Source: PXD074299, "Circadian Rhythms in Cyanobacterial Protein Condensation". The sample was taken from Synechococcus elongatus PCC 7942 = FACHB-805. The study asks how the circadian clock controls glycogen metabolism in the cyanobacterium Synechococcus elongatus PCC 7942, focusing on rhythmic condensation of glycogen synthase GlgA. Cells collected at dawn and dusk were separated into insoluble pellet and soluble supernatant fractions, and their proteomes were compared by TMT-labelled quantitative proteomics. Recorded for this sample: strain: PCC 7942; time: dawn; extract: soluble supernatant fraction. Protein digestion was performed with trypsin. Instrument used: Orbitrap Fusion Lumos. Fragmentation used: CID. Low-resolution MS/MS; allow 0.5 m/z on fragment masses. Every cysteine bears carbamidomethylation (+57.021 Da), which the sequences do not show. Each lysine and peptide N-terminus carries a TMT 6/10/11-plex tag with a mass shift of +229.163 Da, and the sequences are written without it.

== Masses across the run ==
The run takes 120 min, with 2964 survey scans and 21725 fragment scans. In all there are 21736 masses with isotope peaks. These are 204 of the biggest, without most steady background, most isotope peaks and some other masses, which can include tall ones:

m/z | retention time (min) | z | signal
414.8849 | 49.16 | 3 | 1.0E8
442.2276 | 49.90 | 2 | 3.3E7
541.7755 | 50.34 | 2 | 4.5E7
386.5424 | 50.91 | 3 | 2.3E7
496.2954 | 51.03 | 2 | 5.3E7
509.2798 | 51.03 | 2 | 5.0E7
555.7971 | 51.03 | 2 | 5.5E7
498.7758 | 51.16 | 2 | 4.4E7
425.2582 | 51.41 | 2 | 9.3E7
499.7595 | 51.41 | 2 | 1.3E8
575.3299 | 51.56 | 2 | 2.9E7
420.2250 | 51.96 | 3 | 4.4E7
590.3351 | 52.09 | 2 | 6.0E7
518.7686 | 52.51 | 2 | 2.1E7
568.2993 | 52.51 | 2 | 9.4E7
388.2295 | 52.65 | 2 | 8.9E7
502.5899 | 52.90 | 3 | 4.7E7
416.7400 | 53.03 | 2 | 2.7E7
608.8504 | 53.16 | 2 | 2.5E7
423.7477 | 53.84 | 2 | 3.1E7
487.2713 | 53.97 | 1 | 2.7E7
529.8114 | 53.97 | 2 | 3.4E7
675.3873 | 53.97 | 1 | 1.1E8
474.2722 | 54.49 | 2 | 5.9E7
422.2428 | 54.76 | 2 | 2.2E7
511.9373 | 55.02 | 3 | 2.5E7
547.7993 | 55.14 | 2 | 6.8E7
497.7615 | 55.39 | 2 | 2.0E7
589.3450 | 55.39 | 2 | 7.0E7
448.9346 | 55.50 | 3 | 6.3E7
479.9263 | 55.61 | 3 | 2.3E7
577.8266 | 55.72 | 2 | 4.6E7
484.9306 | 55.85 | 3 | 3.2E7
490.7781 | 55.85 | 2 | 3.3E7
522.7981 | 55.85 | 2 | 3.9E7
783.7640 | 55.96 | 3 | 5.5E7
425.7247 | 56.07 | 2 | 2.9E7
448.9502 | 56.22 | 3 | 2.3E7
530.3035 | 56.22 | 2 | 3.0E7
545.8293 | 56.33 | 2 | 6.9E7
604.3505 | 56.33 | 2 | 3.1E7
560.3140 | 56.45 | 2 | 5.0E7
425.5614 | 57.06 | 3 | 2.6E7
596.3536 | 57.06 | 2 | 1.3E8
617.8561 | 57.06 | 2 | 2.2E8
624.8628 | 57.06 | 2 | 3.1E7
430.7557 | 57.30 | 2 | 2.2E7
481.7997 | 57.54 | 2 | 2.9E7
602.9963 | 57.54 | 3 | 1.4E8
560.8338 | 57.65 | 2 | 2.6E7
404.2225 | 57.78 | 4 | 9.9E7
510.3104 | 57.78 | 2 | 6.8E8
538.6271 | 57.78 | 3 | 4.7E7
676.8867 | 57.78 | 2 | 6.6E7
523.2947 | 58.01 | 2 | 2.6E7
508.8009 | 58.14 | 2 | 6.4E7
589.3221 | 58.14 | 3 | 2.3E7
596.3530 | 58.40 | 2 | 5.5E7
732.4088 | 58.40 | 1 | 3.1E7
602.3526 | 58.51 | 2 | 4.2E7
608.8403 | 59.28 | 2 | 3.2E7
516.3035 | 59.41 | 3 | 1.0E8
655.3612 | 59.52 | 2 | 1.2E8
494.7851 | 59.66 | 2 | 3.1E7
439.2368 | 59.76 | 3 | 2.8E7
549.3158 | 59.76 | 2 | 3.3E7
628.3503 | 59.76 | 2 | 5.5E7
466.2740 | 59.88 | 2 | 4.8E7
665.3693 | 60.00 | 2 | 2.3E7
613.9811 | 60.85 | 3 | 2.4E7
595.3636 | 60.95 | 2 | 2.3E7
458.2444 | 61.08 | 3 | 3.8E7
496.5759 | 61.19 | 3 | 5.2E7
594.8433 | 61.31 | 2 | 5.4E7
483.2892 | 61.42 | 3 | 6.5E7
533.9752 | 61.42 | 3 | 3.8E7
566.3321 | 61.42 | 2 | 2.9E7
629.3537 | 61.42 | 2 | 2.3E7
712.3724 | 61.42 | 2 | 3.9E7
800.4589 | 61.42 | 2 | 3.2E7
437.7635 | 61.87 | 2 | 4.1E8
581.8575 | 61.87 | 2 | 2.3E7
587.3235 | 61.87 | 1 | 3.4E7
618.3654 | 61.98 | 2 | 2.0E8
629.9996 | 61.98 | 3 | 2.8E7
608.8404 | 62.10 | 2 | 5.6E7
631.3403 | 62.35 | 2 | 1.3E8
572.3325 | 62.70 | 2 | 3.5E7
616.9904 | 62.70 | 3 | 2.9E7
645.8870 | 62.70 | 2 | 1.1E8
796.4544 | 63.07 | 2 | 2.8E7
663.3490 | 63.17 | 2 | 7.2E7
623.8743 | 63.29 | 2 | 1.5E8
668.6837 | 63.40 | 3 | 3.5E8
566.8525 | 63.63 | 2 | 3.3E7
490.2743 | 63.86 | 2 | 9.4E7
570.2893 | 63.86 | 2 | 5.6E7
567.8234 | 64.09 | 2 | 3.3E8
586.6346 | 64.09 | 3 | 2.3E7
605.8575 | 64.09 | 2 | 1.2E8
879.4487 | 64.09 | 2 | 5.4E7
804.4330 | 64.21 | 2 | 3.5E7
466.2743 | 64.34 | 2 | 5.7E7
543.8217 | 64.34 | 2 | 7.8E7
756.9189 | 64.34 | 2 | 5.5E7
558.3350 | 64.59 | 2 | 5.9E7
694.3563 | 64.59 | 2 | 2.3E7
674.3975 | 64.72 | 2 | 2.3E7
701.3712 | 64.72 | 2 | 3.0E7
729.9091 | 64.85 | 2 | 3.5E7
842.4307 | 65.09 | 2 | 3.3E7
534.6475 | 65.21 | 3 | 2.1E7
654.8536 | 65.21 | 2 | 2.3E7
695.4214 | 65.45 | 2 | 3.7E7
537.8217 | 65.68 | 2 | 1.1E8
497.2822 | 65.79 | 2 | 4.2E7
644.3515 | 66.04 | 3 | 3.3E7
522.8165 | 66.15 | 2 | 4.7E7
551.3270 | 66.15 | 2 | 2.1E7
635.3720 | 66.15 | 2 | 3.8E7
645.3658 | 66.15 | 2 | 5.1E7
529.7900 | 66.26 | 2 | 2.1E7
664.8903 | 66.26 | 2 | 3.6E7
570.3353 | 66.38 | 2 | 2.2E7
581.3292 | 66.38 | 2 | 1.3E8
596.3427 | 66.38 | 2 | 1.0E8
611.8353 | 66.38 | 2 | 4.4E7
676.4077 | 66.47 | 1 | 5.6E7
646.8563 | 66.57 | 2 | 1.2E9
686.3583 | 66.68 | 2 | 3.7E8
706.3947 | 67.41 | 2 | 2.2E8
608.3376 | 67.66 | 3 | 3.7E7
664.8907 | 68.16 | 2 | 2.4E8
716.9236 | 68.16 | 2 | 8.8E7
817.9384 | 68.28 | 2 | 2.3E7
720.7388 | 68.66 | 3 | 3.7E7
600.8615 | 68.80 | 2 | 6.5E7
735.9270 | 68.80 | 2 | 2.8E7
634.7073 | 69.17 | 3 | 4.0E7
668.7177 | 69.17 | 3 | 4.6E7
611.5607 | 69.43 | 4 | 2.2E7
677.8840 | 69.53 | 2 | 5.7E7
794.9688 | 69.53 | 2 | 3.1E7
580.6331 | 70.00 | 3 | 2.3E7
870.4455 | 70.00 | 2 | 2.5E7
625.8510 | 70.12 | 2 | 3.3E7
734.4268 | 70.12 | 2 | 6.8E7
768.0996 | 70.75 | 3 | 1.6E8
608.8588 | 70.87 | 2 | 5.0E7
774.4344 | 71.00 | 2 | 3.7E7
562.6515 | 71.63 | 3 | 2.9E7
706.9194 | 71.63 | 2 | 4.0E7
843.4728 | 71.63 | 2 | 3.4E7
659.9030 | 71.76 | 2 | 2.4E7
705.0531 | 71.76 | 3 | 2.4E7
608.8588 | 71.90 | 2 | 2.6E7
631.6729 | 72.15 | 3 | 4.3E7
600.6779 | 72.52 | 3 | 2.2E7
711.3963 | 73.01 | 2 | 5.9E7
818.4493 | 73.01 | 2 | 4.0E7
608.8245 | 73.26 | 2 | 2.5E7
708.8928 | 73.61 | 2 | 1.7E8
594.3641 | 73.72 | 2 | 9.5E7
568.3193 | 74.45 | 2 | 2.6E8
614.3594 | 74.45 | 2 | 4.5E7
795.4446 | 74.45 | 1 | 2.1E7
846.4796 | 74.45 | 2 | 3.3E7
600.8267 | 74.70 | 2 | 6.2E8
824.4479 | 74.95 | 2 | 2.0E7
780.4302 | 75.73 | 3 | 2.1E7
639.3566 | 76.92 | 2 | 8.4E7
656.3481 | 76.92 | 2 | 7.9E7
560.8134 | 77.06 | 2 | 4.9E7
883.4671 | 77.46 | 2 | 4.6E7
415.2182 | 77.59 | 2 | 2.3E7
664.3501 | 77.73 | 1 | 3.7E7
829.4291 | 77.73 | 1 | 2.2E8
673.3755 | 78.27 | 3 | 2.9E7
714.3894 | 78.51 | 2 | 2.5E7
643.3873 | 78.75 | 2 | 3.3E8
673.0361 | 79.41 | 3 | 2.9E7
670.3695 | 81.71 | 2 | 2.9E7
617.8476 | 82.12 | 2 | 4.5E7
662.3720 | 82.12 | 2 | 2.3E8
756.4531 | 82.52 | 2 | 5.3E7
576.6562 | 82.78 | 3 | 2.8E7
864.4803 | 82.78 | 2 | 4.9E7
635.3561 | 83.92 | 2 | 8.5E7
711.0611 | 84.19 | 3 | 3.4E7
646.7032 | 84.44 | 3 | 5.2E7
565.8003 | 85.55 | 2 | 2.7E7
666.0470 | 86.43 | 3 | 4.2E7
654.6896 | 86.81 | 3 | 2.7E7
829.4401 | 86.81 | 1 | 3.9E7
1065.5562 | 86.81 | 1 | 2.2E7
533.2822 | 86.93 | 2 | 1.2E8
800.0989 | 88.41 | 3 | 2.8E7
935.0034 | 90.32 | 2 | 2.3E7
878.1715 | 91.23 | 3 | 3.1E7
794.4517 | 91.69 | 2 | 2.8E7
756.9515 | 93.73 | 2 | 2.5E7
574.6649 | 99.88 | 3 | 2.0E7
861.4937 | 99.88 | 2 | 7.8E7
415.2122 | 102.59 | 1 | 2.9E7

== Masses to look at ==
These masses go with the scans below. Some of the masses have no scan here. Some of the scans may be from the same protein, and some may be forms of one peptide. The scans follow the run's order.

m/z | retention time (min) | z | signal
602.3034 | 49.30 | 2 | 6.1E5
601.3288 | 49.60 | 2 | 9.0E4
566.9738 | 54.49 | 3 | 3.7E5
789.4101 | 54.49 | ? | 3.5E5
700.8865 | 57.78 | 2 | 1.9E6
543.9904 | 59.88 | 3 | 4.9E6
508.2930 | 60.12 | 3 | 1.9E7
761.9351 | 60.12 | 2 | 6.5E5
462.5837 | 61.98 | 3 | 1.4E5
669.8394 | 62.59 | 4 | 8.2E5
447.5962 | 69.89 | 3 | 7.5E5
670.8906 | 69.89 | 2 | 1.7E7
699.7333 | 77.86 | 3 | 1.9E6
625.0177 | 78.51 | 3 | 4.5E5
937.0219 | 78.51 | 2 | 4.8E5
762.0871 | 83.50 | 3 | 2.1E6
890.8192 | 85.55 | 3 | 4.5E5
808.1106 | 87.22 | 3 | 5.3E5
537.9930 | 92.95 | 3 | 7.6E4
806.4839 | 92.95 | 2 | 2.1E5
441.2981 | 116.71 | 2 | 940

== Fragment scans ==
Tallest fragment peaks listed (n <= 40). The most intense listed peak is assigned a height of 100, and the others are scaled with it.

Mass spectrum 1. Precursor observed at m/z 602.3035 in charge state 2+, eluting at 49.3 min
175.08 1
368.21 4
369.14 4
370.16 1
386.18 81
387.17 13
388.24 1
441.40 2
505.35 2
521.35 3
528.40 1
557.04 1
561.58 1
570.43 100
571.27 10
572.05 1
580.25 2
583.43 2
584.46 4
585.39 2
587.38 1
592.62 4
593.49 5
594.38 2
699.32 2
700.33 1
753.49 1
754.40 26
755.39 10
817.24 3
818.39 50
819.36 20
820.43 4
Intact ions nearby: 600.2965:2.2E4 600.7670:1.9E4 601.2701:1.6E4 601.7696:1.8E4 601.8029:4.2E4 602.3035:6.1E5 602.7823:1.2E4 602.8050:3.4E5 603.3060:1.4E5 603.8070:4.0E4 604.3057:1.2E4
Assigned peaks: 386.18: y3 +PNR, 818.39: b5, 368.21: y3-H2O, 593.49: prec-H2O²⁺, 387.17: y3+i, 819.36: b5+i
Top candidate: M[Oxidation]QPTDPNR
Est. probability: 0.90
Protein: Chaperone protein ClpB 2 (clpB2, O34209)

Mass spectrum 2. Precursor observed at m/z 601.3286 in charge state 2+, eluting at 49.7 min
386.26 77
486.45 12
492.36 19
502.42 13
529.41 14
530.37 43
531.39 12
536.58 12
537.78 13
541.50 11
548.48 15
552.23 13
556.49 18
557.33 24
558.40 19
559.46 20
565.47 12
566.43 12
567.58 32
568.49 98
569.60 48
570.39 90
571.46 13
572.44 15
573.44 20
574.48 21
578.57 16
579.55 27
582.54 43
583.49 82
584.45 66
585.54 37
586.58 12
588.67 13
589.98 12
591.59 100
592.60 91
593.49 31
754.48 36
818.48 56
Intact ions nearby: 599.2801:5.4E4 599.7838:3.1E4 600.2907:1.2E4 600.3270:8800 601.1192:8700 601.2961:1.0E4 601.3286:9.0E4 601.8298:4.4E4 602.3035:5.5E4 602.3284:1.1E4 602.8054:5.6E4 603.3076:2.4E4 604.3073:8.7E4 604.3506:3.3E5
Assigned peaks: 486.45: b2 +QQ, 557.33: a3
Top candidate: QQVNQAER
Est. probability: 0.85
Lower-ranked matches: other - 0.15
Protein: Chaperone protein ClpB 2 (clpB2, O34209)

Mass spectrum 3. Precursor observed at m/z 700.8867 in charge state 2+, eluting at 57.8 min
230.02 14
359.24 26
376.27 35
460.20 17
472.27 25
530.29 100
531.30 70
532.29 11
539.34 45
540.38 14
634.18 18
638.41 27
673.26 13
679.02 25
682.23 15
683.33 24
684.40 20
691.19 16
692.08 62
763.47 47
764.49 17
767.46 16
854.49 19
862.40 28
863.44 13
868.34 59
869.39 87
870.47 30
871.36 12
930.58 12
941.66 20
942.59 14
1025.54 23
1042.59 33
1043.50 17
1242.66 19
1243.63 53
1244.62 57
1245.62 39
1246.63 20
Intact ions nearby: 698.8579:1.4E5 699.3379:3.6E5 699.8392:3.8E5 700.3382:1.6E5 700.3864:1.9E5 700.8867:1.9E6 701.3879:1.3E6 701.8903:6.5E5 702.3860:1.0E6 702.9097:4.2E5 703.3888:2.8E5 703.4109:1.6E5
Assigned peaks: 376.27: y1 +K, 539.34: y2 +Y, 638.41: y3 +V, 767.46: y4 +E, 854.49: y5 +S, 941.66: y6 +S, 1042.59: y7 +T, 359.24: b1 +E, 460.20: b2 +T, 763.47: b5 +SSE, 862.40: b6 +V, 1025.54: b7 +Y, 692.08: prec-H2O²⁺, 540.38: y2+i, 764.49: b5+i, 863.44: b6+i, 942.59: y6+i, 1043.50: y7+i
Top candidate: ETSSEVYK
Est. probability: 0.99
Protein: UvrABC system protein A (uvrA, Q31PZ0)

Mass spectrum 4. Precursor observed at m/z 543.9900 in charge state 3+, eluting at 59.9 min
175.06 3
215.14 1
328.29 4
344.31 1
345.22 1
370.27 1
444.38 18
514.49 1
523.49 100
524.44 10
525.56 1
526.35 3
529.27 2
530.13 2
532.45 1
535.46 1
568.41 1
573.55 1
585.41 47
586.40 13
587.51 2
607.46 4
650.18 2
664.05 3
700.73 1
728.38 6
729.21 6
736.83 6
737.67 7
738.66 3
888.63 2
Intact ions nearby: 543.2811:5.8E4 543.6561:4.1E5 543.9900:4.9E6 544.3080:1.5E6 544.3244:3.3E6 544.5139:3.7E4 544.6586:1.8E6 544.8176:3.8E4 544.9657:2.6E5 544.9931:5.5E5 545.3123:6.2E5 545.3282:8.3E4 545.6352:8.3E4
Assigned peaks: 175.06: y1 +R, 585.41: y5, 529.27: y7²⁺ +KD, 444.38: b2 +TI, 523.49: b5²⁺ +EKD, 607.46: b7²⁺ +PA, 664.05: b8²⁺ +L, 728.38: b9²⁺ +E, 586.40: y5+i
Top candidate: TIEKDPALER
Est. probability: 0.99
Protein: Chaperone protein ClpB 2 (clpB2, O34209)

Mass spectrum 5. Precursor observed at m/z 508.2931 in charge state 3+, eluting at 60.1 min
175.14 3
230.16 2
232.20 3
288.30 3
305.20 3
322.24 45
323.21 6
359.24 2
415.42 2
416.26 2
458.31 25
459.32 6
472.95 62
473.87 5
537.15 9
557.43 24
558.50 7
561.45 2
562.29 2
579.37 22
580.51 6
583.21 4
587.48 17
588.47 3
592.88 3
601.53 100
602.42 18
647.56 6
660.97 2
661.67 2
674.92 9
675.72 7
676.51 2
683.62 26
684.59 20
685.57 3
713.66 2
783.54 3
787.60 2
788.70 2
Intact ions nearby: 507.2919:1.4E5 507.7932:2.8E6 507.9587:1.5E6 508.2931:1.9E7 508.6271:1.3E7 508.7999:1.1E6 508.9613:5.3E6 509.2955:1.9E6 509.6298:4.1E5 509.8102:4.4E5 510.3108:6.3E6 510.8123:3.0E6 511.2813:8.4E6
Assigned peaks: 175.14: y1 +R, 322.24: y2 +F, 579.37: y4 +QE, 583.21: y7²⁺ +LKD, 359.24: b1 +E, 415.42: b3²⁺ +LK, 472.95: b4²⁺ +D, 537.15: b5²⁺ +Q, 601.53: b6²⁺ +E, 674.92: b7²⁺ +F, 305.20: y2-NH3, 580.51: y4+i
Top candidate: ELKDQEFR
Est. probability: 0.99
Protein: Alanine dehydrogenase (Synpcc7942_1760, Q31MC9)

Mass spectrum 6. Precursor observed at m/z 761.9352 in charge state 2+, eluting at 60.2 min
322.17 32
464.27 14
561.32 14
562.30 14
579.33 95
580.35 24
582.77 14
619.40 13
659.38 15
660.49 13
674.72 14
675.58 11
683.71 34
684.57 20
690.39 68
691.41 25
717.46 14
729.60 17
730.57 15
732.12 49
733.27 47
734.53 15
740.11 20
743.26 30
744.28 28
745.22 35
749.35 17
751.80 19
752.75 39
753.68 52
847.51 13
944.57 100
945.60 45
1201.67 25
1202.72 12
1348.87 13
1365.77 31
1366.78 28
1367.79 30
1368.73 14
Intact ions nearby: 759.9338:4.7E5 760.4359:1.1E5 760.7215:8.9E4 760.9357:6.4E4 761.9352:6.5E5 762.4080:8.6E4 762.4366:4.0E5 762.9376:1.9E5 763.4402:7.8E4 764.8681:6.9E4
Same neutral mass as scan 5, at another charge and at about the same time. Recurring here: that scan's y2, y4 and y7²⁺.
Assigned peaks: 322.17: y2 +FR, 579.33: y4 +QE, 582.77: y7²⁺ +LKD, 944.57: b4, 1201.67: b6 +QE, 1348.87: b7 +F, 561.32: y4-H2O, 752.75: prec-H2O²⁺, 580.35: y4+i, 945.60: b4+i, 1202.72: b6+i
Top candidate: ELKDQEFR
Est. probability: 0.95
Protein: Alanine dehydrogenase (Synpcc7942_1760, Q31MC9)

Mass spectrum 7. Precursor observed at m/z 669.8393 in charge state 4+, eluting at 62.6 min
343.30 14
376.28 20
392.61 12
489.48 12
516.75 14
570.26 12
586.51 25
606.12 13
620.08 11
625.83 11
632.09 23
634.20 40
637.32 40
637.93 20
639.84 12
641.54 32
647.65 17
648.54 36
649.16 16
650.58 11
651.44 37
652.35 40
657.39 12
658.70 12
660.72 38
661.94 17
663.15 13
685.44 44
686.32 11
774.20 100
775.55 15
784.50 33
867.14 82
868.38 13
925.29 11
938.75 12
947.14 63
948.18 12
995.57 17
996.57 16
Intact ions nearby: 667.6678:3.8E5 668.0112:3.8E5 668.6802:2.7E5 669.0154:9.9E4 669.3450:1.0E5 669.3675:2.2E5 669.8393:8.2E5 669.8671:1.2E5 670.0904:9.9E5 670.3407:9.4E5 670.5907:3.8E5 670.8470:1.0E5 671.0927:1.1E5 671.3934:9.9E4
Assigned peaks: 660.72: y12²⁺, 774.20: y14²⁺ +PE, 867.14: y16²⁺ +GE, 947.14: y17²⁺ +C, 586.51: b4, 784.50: b6 +VV, 343.30: y6²⁺ or b5²⁺, 685.44: y6 or b5
Top candidate: GGEIVVCGEPEIVATHNQSHTGR
Est. probability: 0.90
Protein: UvrABC system protein A (uvrA, Q31PZ0)

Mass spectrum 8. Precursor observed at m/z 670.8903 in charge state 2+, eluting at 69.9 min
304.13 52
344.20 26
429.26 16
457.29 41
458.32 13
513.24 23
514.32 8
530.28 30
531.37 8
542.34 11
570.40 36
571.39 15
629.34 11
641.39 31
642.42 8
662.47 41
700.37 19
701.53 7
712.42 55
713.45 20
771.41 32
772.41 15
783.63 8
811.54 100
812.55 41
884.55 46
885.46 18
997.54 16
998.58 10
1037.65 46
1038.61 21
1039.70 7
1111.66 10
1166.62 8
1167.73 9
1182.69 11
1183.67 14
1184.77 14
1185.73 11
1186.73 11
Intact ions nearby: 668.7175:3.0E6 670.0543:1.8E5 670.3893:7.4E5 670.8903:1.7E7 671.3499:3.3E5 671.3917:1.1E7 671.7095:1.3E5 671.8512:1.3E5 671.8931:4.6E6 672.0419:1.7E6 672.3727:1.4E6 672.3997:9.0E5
Assigned peaks: 304.13: y2 +ER, 530.28: y4 +PE, 629.34: y5 +V, 700.37: y6 +A, 771.41: y7 +A, 884.55: y8 +L, 997.54: y9 +I, 344.20: b1 +N, 457.29: b2 +I, 570.40: b3 +L, 641.39: b4 +A, 712.42: b5 +A, 811.54: b6 +V, 1037.65: b8 +PE, 1166.62: b9 +E, 513.24: y4-NH3, 429.26: a2, 542.34: a3, 783.63: a6, 458.32: b2+i, 514.32: y4-NH3+i, 531.37: y4+i, 571.39: b3+i, 642.42: b4+i, 701.53: y6+i, 713.45: b5+i, 772.41: y7+i, 812.55: b6+i, 885.46: y8+i, 998.58: y9+i, 1038.61: b8+i
Top candidate: NILAAVPEER
Est. probability: 0.99
Protein: peptidylprolyl isomerase (Q54759)

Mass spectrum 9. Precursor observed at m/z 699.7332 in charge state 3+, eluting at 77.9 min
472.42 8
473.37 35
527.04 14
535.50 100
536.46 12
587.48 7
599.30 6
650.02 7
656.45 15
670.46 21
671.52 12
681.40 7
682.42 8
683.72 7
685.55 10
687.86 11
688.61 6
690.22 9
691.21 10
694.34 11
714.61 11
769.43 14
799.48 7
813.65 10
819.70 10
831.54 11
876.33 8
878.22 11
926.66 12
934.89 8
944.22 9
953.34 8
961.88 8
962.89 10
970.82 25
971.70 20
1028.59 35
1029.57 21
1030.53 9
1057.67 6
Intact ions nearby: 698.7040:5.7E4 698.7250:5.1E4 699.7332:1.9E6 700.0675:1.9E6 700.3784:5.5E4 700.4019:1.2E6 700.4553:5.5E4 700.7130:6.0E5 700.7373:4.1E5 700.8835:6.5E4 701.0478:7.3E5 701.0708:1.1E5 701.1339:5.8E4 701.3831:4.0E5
Assigned peaks: 670.46: y6, 799.48: y7 +E, 535.50: y9²⁺ +NR, 813.65: y15²⁺, 878.22: y16²⁺ +E, 472.42: b2 +IE, 656.45: b4 +AL, 769.43: b5 +I, 1028.59: b8 +GSD, 650.02: b10²⁺ +NR, 714.61: b11²⁺ +E, 819.70: b13²⁺ +PL, 876.33: b14²⁺ +L, 926.66: b15²⁺ +T, 671.52: y6+i, 1029.57: b8+i
Top candidate: IEALIGSDNREPLLTAR
Est. probability: 0.99
Protein: UvrABC system protein A (uvrA, Q31PZ0)

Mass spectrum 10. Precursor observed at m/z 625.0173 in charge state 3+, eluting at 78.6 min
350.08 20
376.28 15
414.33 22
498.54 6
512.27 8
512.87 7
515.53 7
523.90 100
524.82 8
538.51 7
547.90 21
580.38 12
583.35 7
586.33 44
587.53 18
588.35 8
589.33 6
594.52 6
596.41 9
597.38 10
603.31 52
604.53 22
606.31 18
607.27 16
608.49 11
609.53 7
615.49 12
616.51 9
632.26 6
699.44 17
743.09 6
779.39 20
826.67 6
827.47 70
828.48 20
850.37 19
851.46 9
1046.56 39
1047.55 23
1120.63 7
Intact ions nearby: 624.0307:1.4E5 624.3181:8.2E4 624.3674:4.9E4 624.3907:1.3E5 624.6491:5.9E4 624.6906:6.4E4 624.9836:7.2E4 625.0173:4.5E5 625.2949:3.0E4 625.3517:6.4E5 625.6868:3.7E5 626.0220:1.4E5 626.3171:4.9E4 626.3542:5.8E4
Assigned peaks: 632.26: y5, 779.39: y6 +F, 850.37: y7 +A, 1046.56: y9 +PV, 523.90: y9²⁺, 586.33: b3 +LDQ, 699.44: b4 +L, 827.47: b5 +Q, 414.33: b5²⁺, 512.27: b7²⁺ +PV, 547.90: b8²⁺ +A, 743.09: b11²⁺ +FNE, 587.53: b3+i, 828.48: b5+i, 851.46: y7+i, 1047.55: y9+i
Top candidate: LDQLQPVAFNETIR
Est. probability: 0.90
Protein: peptidylprolyl isomerase (Synpcc7942_1906, Q31LY3)

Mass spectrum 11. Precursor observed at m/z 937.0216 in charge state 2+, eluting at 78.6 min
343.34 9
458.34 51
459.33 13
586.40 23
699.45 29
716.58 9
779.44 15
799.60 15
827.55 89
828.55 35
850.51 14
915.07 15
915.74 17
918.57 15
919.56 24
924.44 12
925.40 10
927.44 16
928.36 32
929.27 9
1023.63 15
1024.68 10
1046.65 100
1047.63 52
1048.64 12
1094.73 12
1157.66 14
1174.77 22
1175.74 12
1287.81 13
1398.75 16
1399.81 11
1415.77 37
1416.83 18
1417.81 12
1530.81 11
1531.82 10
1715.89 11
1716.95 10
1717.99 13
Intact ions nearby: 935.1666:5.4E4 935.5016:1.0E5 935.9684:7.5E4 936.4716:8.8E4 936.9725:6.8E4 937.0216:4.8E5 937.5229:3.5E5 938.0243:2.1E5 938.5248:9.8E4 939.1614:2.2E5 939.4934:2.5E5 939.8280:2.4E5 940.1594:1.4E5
Same neutral mass as scan 10, at another charge and at about the same time. The peaks in common include scan 10's b3, b4, b5, y6, y7 and y9.
Assigned peaks: 779.44: y6, 850.51: y7 +A, 1046.65: y9 +PV, 1174.77: y10 +Q, 1287.81: y11 +L, 1415.77: y12 +Q, 1530.81: y13 +D, 343.34: b1 +L, 458.34: b2 +D, 586.40: b3 +Q, 699.45: b4 +L, 827.55: b5 +Q, 1023.63: b7 +PV, 1094.73: b8 +A, 1157.66: y10-NH3, 1398.75: y12-NH3, 799.60: a5, 928.36: prec-H2O²⁺, 459.33: b2+i, 828.55: b5+i, 1024.68: b7+i, 1047.63: y9+i, 1175.74: y10+i, 1399.81: y12-NH3+i, 1416.83: y12+i, 1531.82: y13+i
Top candidate: LDQLQPVAFNETIR
Est. probability: 0.99
Protein: peptidylprolyl isomerase (Synpcc7942_1906, Q31LY3)

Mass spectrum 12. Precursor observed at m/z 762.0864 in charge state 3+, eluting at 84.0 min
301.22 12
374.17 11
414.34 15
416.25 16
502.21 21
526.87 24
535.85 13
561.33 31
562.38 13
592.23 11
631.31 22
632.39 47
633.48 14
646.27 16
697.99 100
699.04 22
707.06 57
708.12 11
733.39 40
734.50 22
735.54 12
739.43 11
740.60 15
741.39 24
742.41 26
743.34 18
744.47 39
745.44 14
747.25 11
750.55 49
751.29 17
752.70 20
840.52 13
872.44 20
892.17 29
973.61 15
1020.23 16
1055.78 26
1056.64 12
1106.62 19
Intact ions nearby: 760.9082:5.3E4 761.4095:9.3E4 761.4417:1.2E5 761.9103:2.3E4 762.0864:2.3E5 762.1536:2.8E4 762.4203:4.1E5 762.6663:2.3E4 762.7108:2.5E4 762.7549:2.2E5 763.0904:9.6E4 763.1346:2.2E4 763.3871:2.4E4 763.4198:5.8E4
Assigned peaks: 374.17: y3 +QAR, 502.21: y4 +Q, 631.31: y5 +E, 872.44: y7 +LQ, 973.61: y8 +T, 840.52: b5, 592.23: b8²⁺ +TEL, 707.06: b10²⁺ +QT, 892.17: b13²⁺ +LQE, 1020.23: b15²⁺ +QQ, 1055.78: b16²⁺ +A, 741.39: y6-H2O, 742.41: y6-NH3, 697.99: b10-H2O²⁺
Top candidate: LQQIQTELQTLQEQQAR
Est. probability: 0.90
Protein: Chaperone protein ClpB 2 (clpB2, O34209)

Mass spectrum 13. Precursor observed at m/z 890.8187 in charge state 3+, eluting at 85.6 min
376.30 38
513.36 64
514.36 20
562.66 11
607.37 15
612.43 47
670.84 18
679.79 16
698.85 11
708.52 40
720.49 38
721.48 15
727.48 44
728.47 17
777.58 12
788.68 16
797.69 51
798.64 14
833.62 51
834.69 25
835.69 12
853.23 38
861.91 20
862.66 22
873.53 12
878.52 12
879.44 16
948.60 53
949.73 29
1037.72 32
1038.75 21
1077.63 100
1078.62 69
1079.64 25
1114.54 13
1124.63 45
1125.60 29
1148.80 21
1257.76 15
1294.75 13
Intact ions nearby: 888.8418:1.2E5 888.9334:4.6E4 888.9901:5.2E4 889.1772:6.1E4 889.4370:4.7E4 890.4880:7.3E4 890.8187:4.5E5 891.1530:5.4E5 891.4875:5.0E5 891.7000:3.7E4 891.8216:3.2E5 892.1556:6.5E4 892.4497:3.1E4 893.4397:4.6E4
Assigned peaks: 376.30: y1 +K, 513.36: y2 +H, 612.43: y3 +V, 727.48: y4 +D, 1037.72: y6 +FY, 1124.63: y7 +S, 1294.75: y9 +GL, 698.85: y10²⁺ +T, 797.69: y12²⁺ +PT, 861.91: y13²⁺ +E, 1114.54: y17²⁺, 607.37: b3 +TLY, 720.49: b4 +L, 833.62: b5 +I, 948.60: b6 +D, 1077.63: b7 +E, 873.53: y5-NH3, 788.68: y12-H2O²⁺, 1257.76: b9-H2O, 708.52: b11-H2O²⁺, 514.36: y2+i, 721.48: b4+i, 728.47: y4+i, 834.69: b5+i, 949.73: b6+i, 1038.75: y6+i, 1078.62: b7+i, 1125.60: y7+i
Top candidate: TLYLIDEPTTGLSFYDVHK
Est. probability: 0.99
Protein: UvrABC system protein A (uvrA, Q31PZ0)

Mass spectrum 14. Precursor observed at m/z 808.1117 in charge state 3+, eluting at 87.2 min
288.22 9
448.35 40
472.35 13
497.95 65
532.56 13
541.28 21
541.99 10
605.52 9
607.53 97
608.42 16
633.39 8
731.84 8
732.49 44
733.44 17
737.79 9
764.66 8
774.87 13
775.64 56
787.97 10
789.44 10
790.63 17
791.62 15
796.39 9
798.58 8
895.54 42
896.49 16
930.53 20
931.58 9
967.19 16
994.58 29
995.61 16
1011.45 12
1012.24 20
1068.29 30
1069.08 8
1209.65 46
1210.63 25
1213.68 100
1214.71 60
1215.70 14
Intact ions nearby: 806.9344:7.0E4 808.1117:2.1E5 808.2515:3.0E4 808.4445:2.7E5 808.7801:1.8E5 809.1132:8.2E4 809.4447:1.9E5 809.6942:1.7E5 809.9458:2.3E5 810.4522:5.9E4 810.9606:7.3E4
Assigned peaks: 288.22: y2 +LR, 472.35: y4 +AI, 930.53: y8, 1213.68: y11 +PSV, 607.53: y11²⁺, 764.66: y14²⁺ +VSQ, 633.39: b3 +FQQ, 732.49: b4 +V, 448.35: b5²⁺ +Y, 994.58: b6 +V, 497.95: b6²⁺, 1209.65: b8 +SQ, 1011.45: b16²⁺, 1068.29: b17²⁺ +I, 967.19: b15-H2O²⁺, 605.52: b8²⁺ or a3, 895.54: b5 or y16²⁺, 733.44: b4+i, 931.58: y8+i, 995.61: b6+i, 1210.63: b8+i, 1214.71: y11+i
Top candidate: FQQVYVSQPSVEDTIAILR
Est. probability: 0.90
Protein: Chaperone protein ClpB 2 (clpB2, O34209)

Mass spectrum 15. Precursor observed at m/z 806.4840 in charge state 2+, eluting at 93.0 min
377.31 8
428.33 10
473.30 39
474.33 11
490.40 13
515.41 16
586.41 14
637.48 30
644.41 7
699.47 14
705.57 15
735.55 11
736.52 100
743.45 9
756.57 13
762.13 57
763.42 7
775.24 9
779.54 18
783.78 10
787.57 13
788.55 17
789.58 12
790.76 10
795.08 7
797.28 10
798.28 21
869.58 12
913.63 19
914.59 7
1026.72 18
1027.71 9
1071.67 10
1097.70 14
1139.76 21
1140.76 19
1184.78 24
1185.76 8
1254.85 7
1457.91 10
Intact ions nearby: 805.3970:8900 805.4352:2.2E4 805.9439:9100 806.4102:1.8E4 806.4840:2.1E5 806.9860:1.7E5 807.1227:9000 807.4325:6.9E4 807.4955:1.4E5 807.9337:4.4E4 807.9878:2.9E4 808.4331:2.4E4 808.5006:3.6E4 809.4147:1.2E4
Assigned peaks: 515.41: y4, 644.41: y5 +E, 743.45: y6 +V, 913.63: y8 +GI, 1026.72: y9 +I, 1139.76: y10 +I, 1254.85: y11 +D, 473.30: b2 +QD, 586.41: b3 +I, 699.47: b4 +I, 756.57: b5 +G, 869.58: b6 +I, 1097.70: b8 +VE, 474.33: b2+i, 914.59: y8+i, 1027.71: y9+i
Top candidate: QDIIGIVELINR
Est. probability: 0.99
Protein: GAF (Synpcc7942_1998, Q31LP1)

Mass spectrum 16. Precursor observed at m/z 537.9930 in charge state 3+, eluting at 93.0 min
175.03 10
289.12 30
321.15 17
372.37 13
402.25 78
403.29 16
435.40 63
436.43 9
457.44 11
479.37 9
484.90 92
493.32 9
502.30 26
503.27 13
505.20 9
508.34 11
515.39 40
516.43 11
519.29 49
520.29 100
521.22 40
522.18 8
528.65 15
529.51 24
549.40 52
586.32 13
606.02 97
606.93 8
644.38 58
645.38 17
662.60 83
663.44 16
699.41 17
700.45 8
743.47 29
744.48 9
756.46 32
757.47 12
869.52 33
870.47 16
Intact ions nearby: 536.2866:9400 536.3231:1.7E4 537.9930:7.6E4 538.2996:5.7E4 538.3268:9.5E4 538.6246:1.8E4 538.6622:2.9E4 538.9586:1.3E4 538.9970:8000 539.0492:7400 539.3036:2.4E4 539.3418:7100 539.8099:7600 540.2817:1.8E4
The same neutral mass as scan 15, at another charge and at about the same time. Shared peaks include scan 15's b3, b4, b5, b6, y4, y5 and y6.
Assigned peaks: 175.03: y1 +R, 289.12: y2 +N, 402.25: y3 +I, 515.39: y4 +L, 644.38: y5 +E, 743.47: y6 +V, 372.37: y6²⁺, 457.44: y8²⁺ +GI, 586.32: b3 +QDI, 699.41: b4 +I, 756.46: b5 +G, 869.52: b6 +I, 435.40: b6²⁺, 484.90: b7²⁺ +V, 549.40: b8²⁺ +E, 606.02: b9²⁺ +L, 662.60: b10²⁺ +I, 403.29: y3+i, 516.43: y4+i, 645.38: y5+i, 700.45: b4+i, 744.48: y6+i, 757.47: b5+i, 870.47: b6+i
Top candidate: QDIIGIVELINR
Est. probability: 0.99
Protein: GAF (Synpcc7942_1998, Q31LP1)

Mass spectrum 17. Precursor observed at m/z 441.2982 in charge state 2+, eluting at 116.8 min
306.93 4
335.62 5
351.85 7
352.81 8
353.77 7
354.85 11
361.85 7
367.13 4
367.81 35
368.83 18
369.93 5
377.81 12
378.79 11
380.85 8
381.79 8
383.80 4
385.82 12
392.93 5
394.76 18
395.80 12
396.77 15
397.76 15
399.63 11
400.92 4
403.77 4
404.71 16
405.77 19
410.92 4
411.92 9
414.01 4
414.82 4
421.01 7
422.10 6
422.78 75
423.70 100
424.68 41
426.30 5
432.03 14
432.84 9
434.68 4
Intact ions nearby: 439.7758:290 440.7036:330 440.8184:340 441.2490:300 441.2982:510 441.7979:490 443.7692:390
Assigned peaks: no assignments
Top candidate: unidentified

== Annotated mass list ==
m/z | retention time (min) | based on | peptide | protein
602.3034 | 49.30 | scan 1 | M[Oxidation]QPTDPNR | clpB2
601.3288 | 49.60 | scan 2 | QQVNQAER | clpB2
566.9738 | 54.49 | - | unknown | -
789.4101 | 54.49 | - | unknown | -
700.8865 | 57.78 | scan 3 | ETSSEVYK | uvrA
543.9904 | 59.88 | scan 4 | TIEKDPALER | clpB2
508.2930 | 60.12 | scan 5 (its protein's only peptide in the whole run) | ELKDQEFR | Alanine dehydrogenase (Q31MC9) (rests on one peptide)
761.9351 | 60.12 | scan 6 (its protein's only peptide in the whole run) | ELKDQEFR | Alanine dehydrogenase (Q31MC9) (rests on one peptide)
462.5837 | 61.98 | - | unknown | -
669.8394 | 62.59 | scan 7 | GGEIVVCGEPEIVATHNQSHTGR | uvrA
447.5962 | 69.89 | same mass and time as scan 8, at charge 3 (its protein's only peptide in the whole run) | NILAAVPEER | peptidylprolyl isomerase (Q54759) (rests on one peptide)
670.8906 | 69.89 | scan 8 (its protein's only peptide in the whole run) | NILAAVPEER | peptidylprolyl isomerase (Q54759) (rests on one peptide)
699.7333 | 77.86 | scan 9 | IEALIGSDNREPLLTAR | uvrA
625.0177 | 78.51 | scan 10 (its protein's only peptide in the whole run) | LDQLQPVAFNETIR | peptidylprolyl isomerase (Q31LY3) (rests on one peptide)
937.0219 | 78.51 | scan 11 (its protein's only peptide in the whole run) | LDQLQPVAFNETIR | peptidylprolyl isomerase (Q31LY3) (rests on one peptide)
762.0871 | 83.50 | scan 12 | LQQIQTELQTLQEQQAR | clpB2
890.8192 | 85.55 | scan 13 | TLYLIDEPTTGLSFYDVHK | uvrA
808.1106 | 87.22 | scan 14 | FQQVYVSQPSVEDTIAILR | clpB2
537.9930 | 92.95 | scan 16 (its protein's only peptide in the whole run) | QDIIGIVELINR | GAF (Q31LP1) (rests on one peptide)
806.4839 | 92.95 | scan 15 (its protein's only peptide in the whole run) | QDIIGIVELINR | GAF (Q31LP1) (rests on one peptide)
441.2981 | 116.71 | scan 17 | unknown | -

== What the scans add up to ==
- Scans 1, 2, 4, 12 and 14: 5 peptides of Chaperone protein ClpB 2 (clpB2, O34209). These scans cover residues 1-8, 328-337, 339-357, 449-465 and 492-499 of its 895 residues.
- Scans 3, 7, 9 and 13: 4 peptides of UvrABC system protein A (uvrA, Q31PZ0). These scans cover residues 437-444, 493-509, 908-926 and 968-990 of its 1003 residues.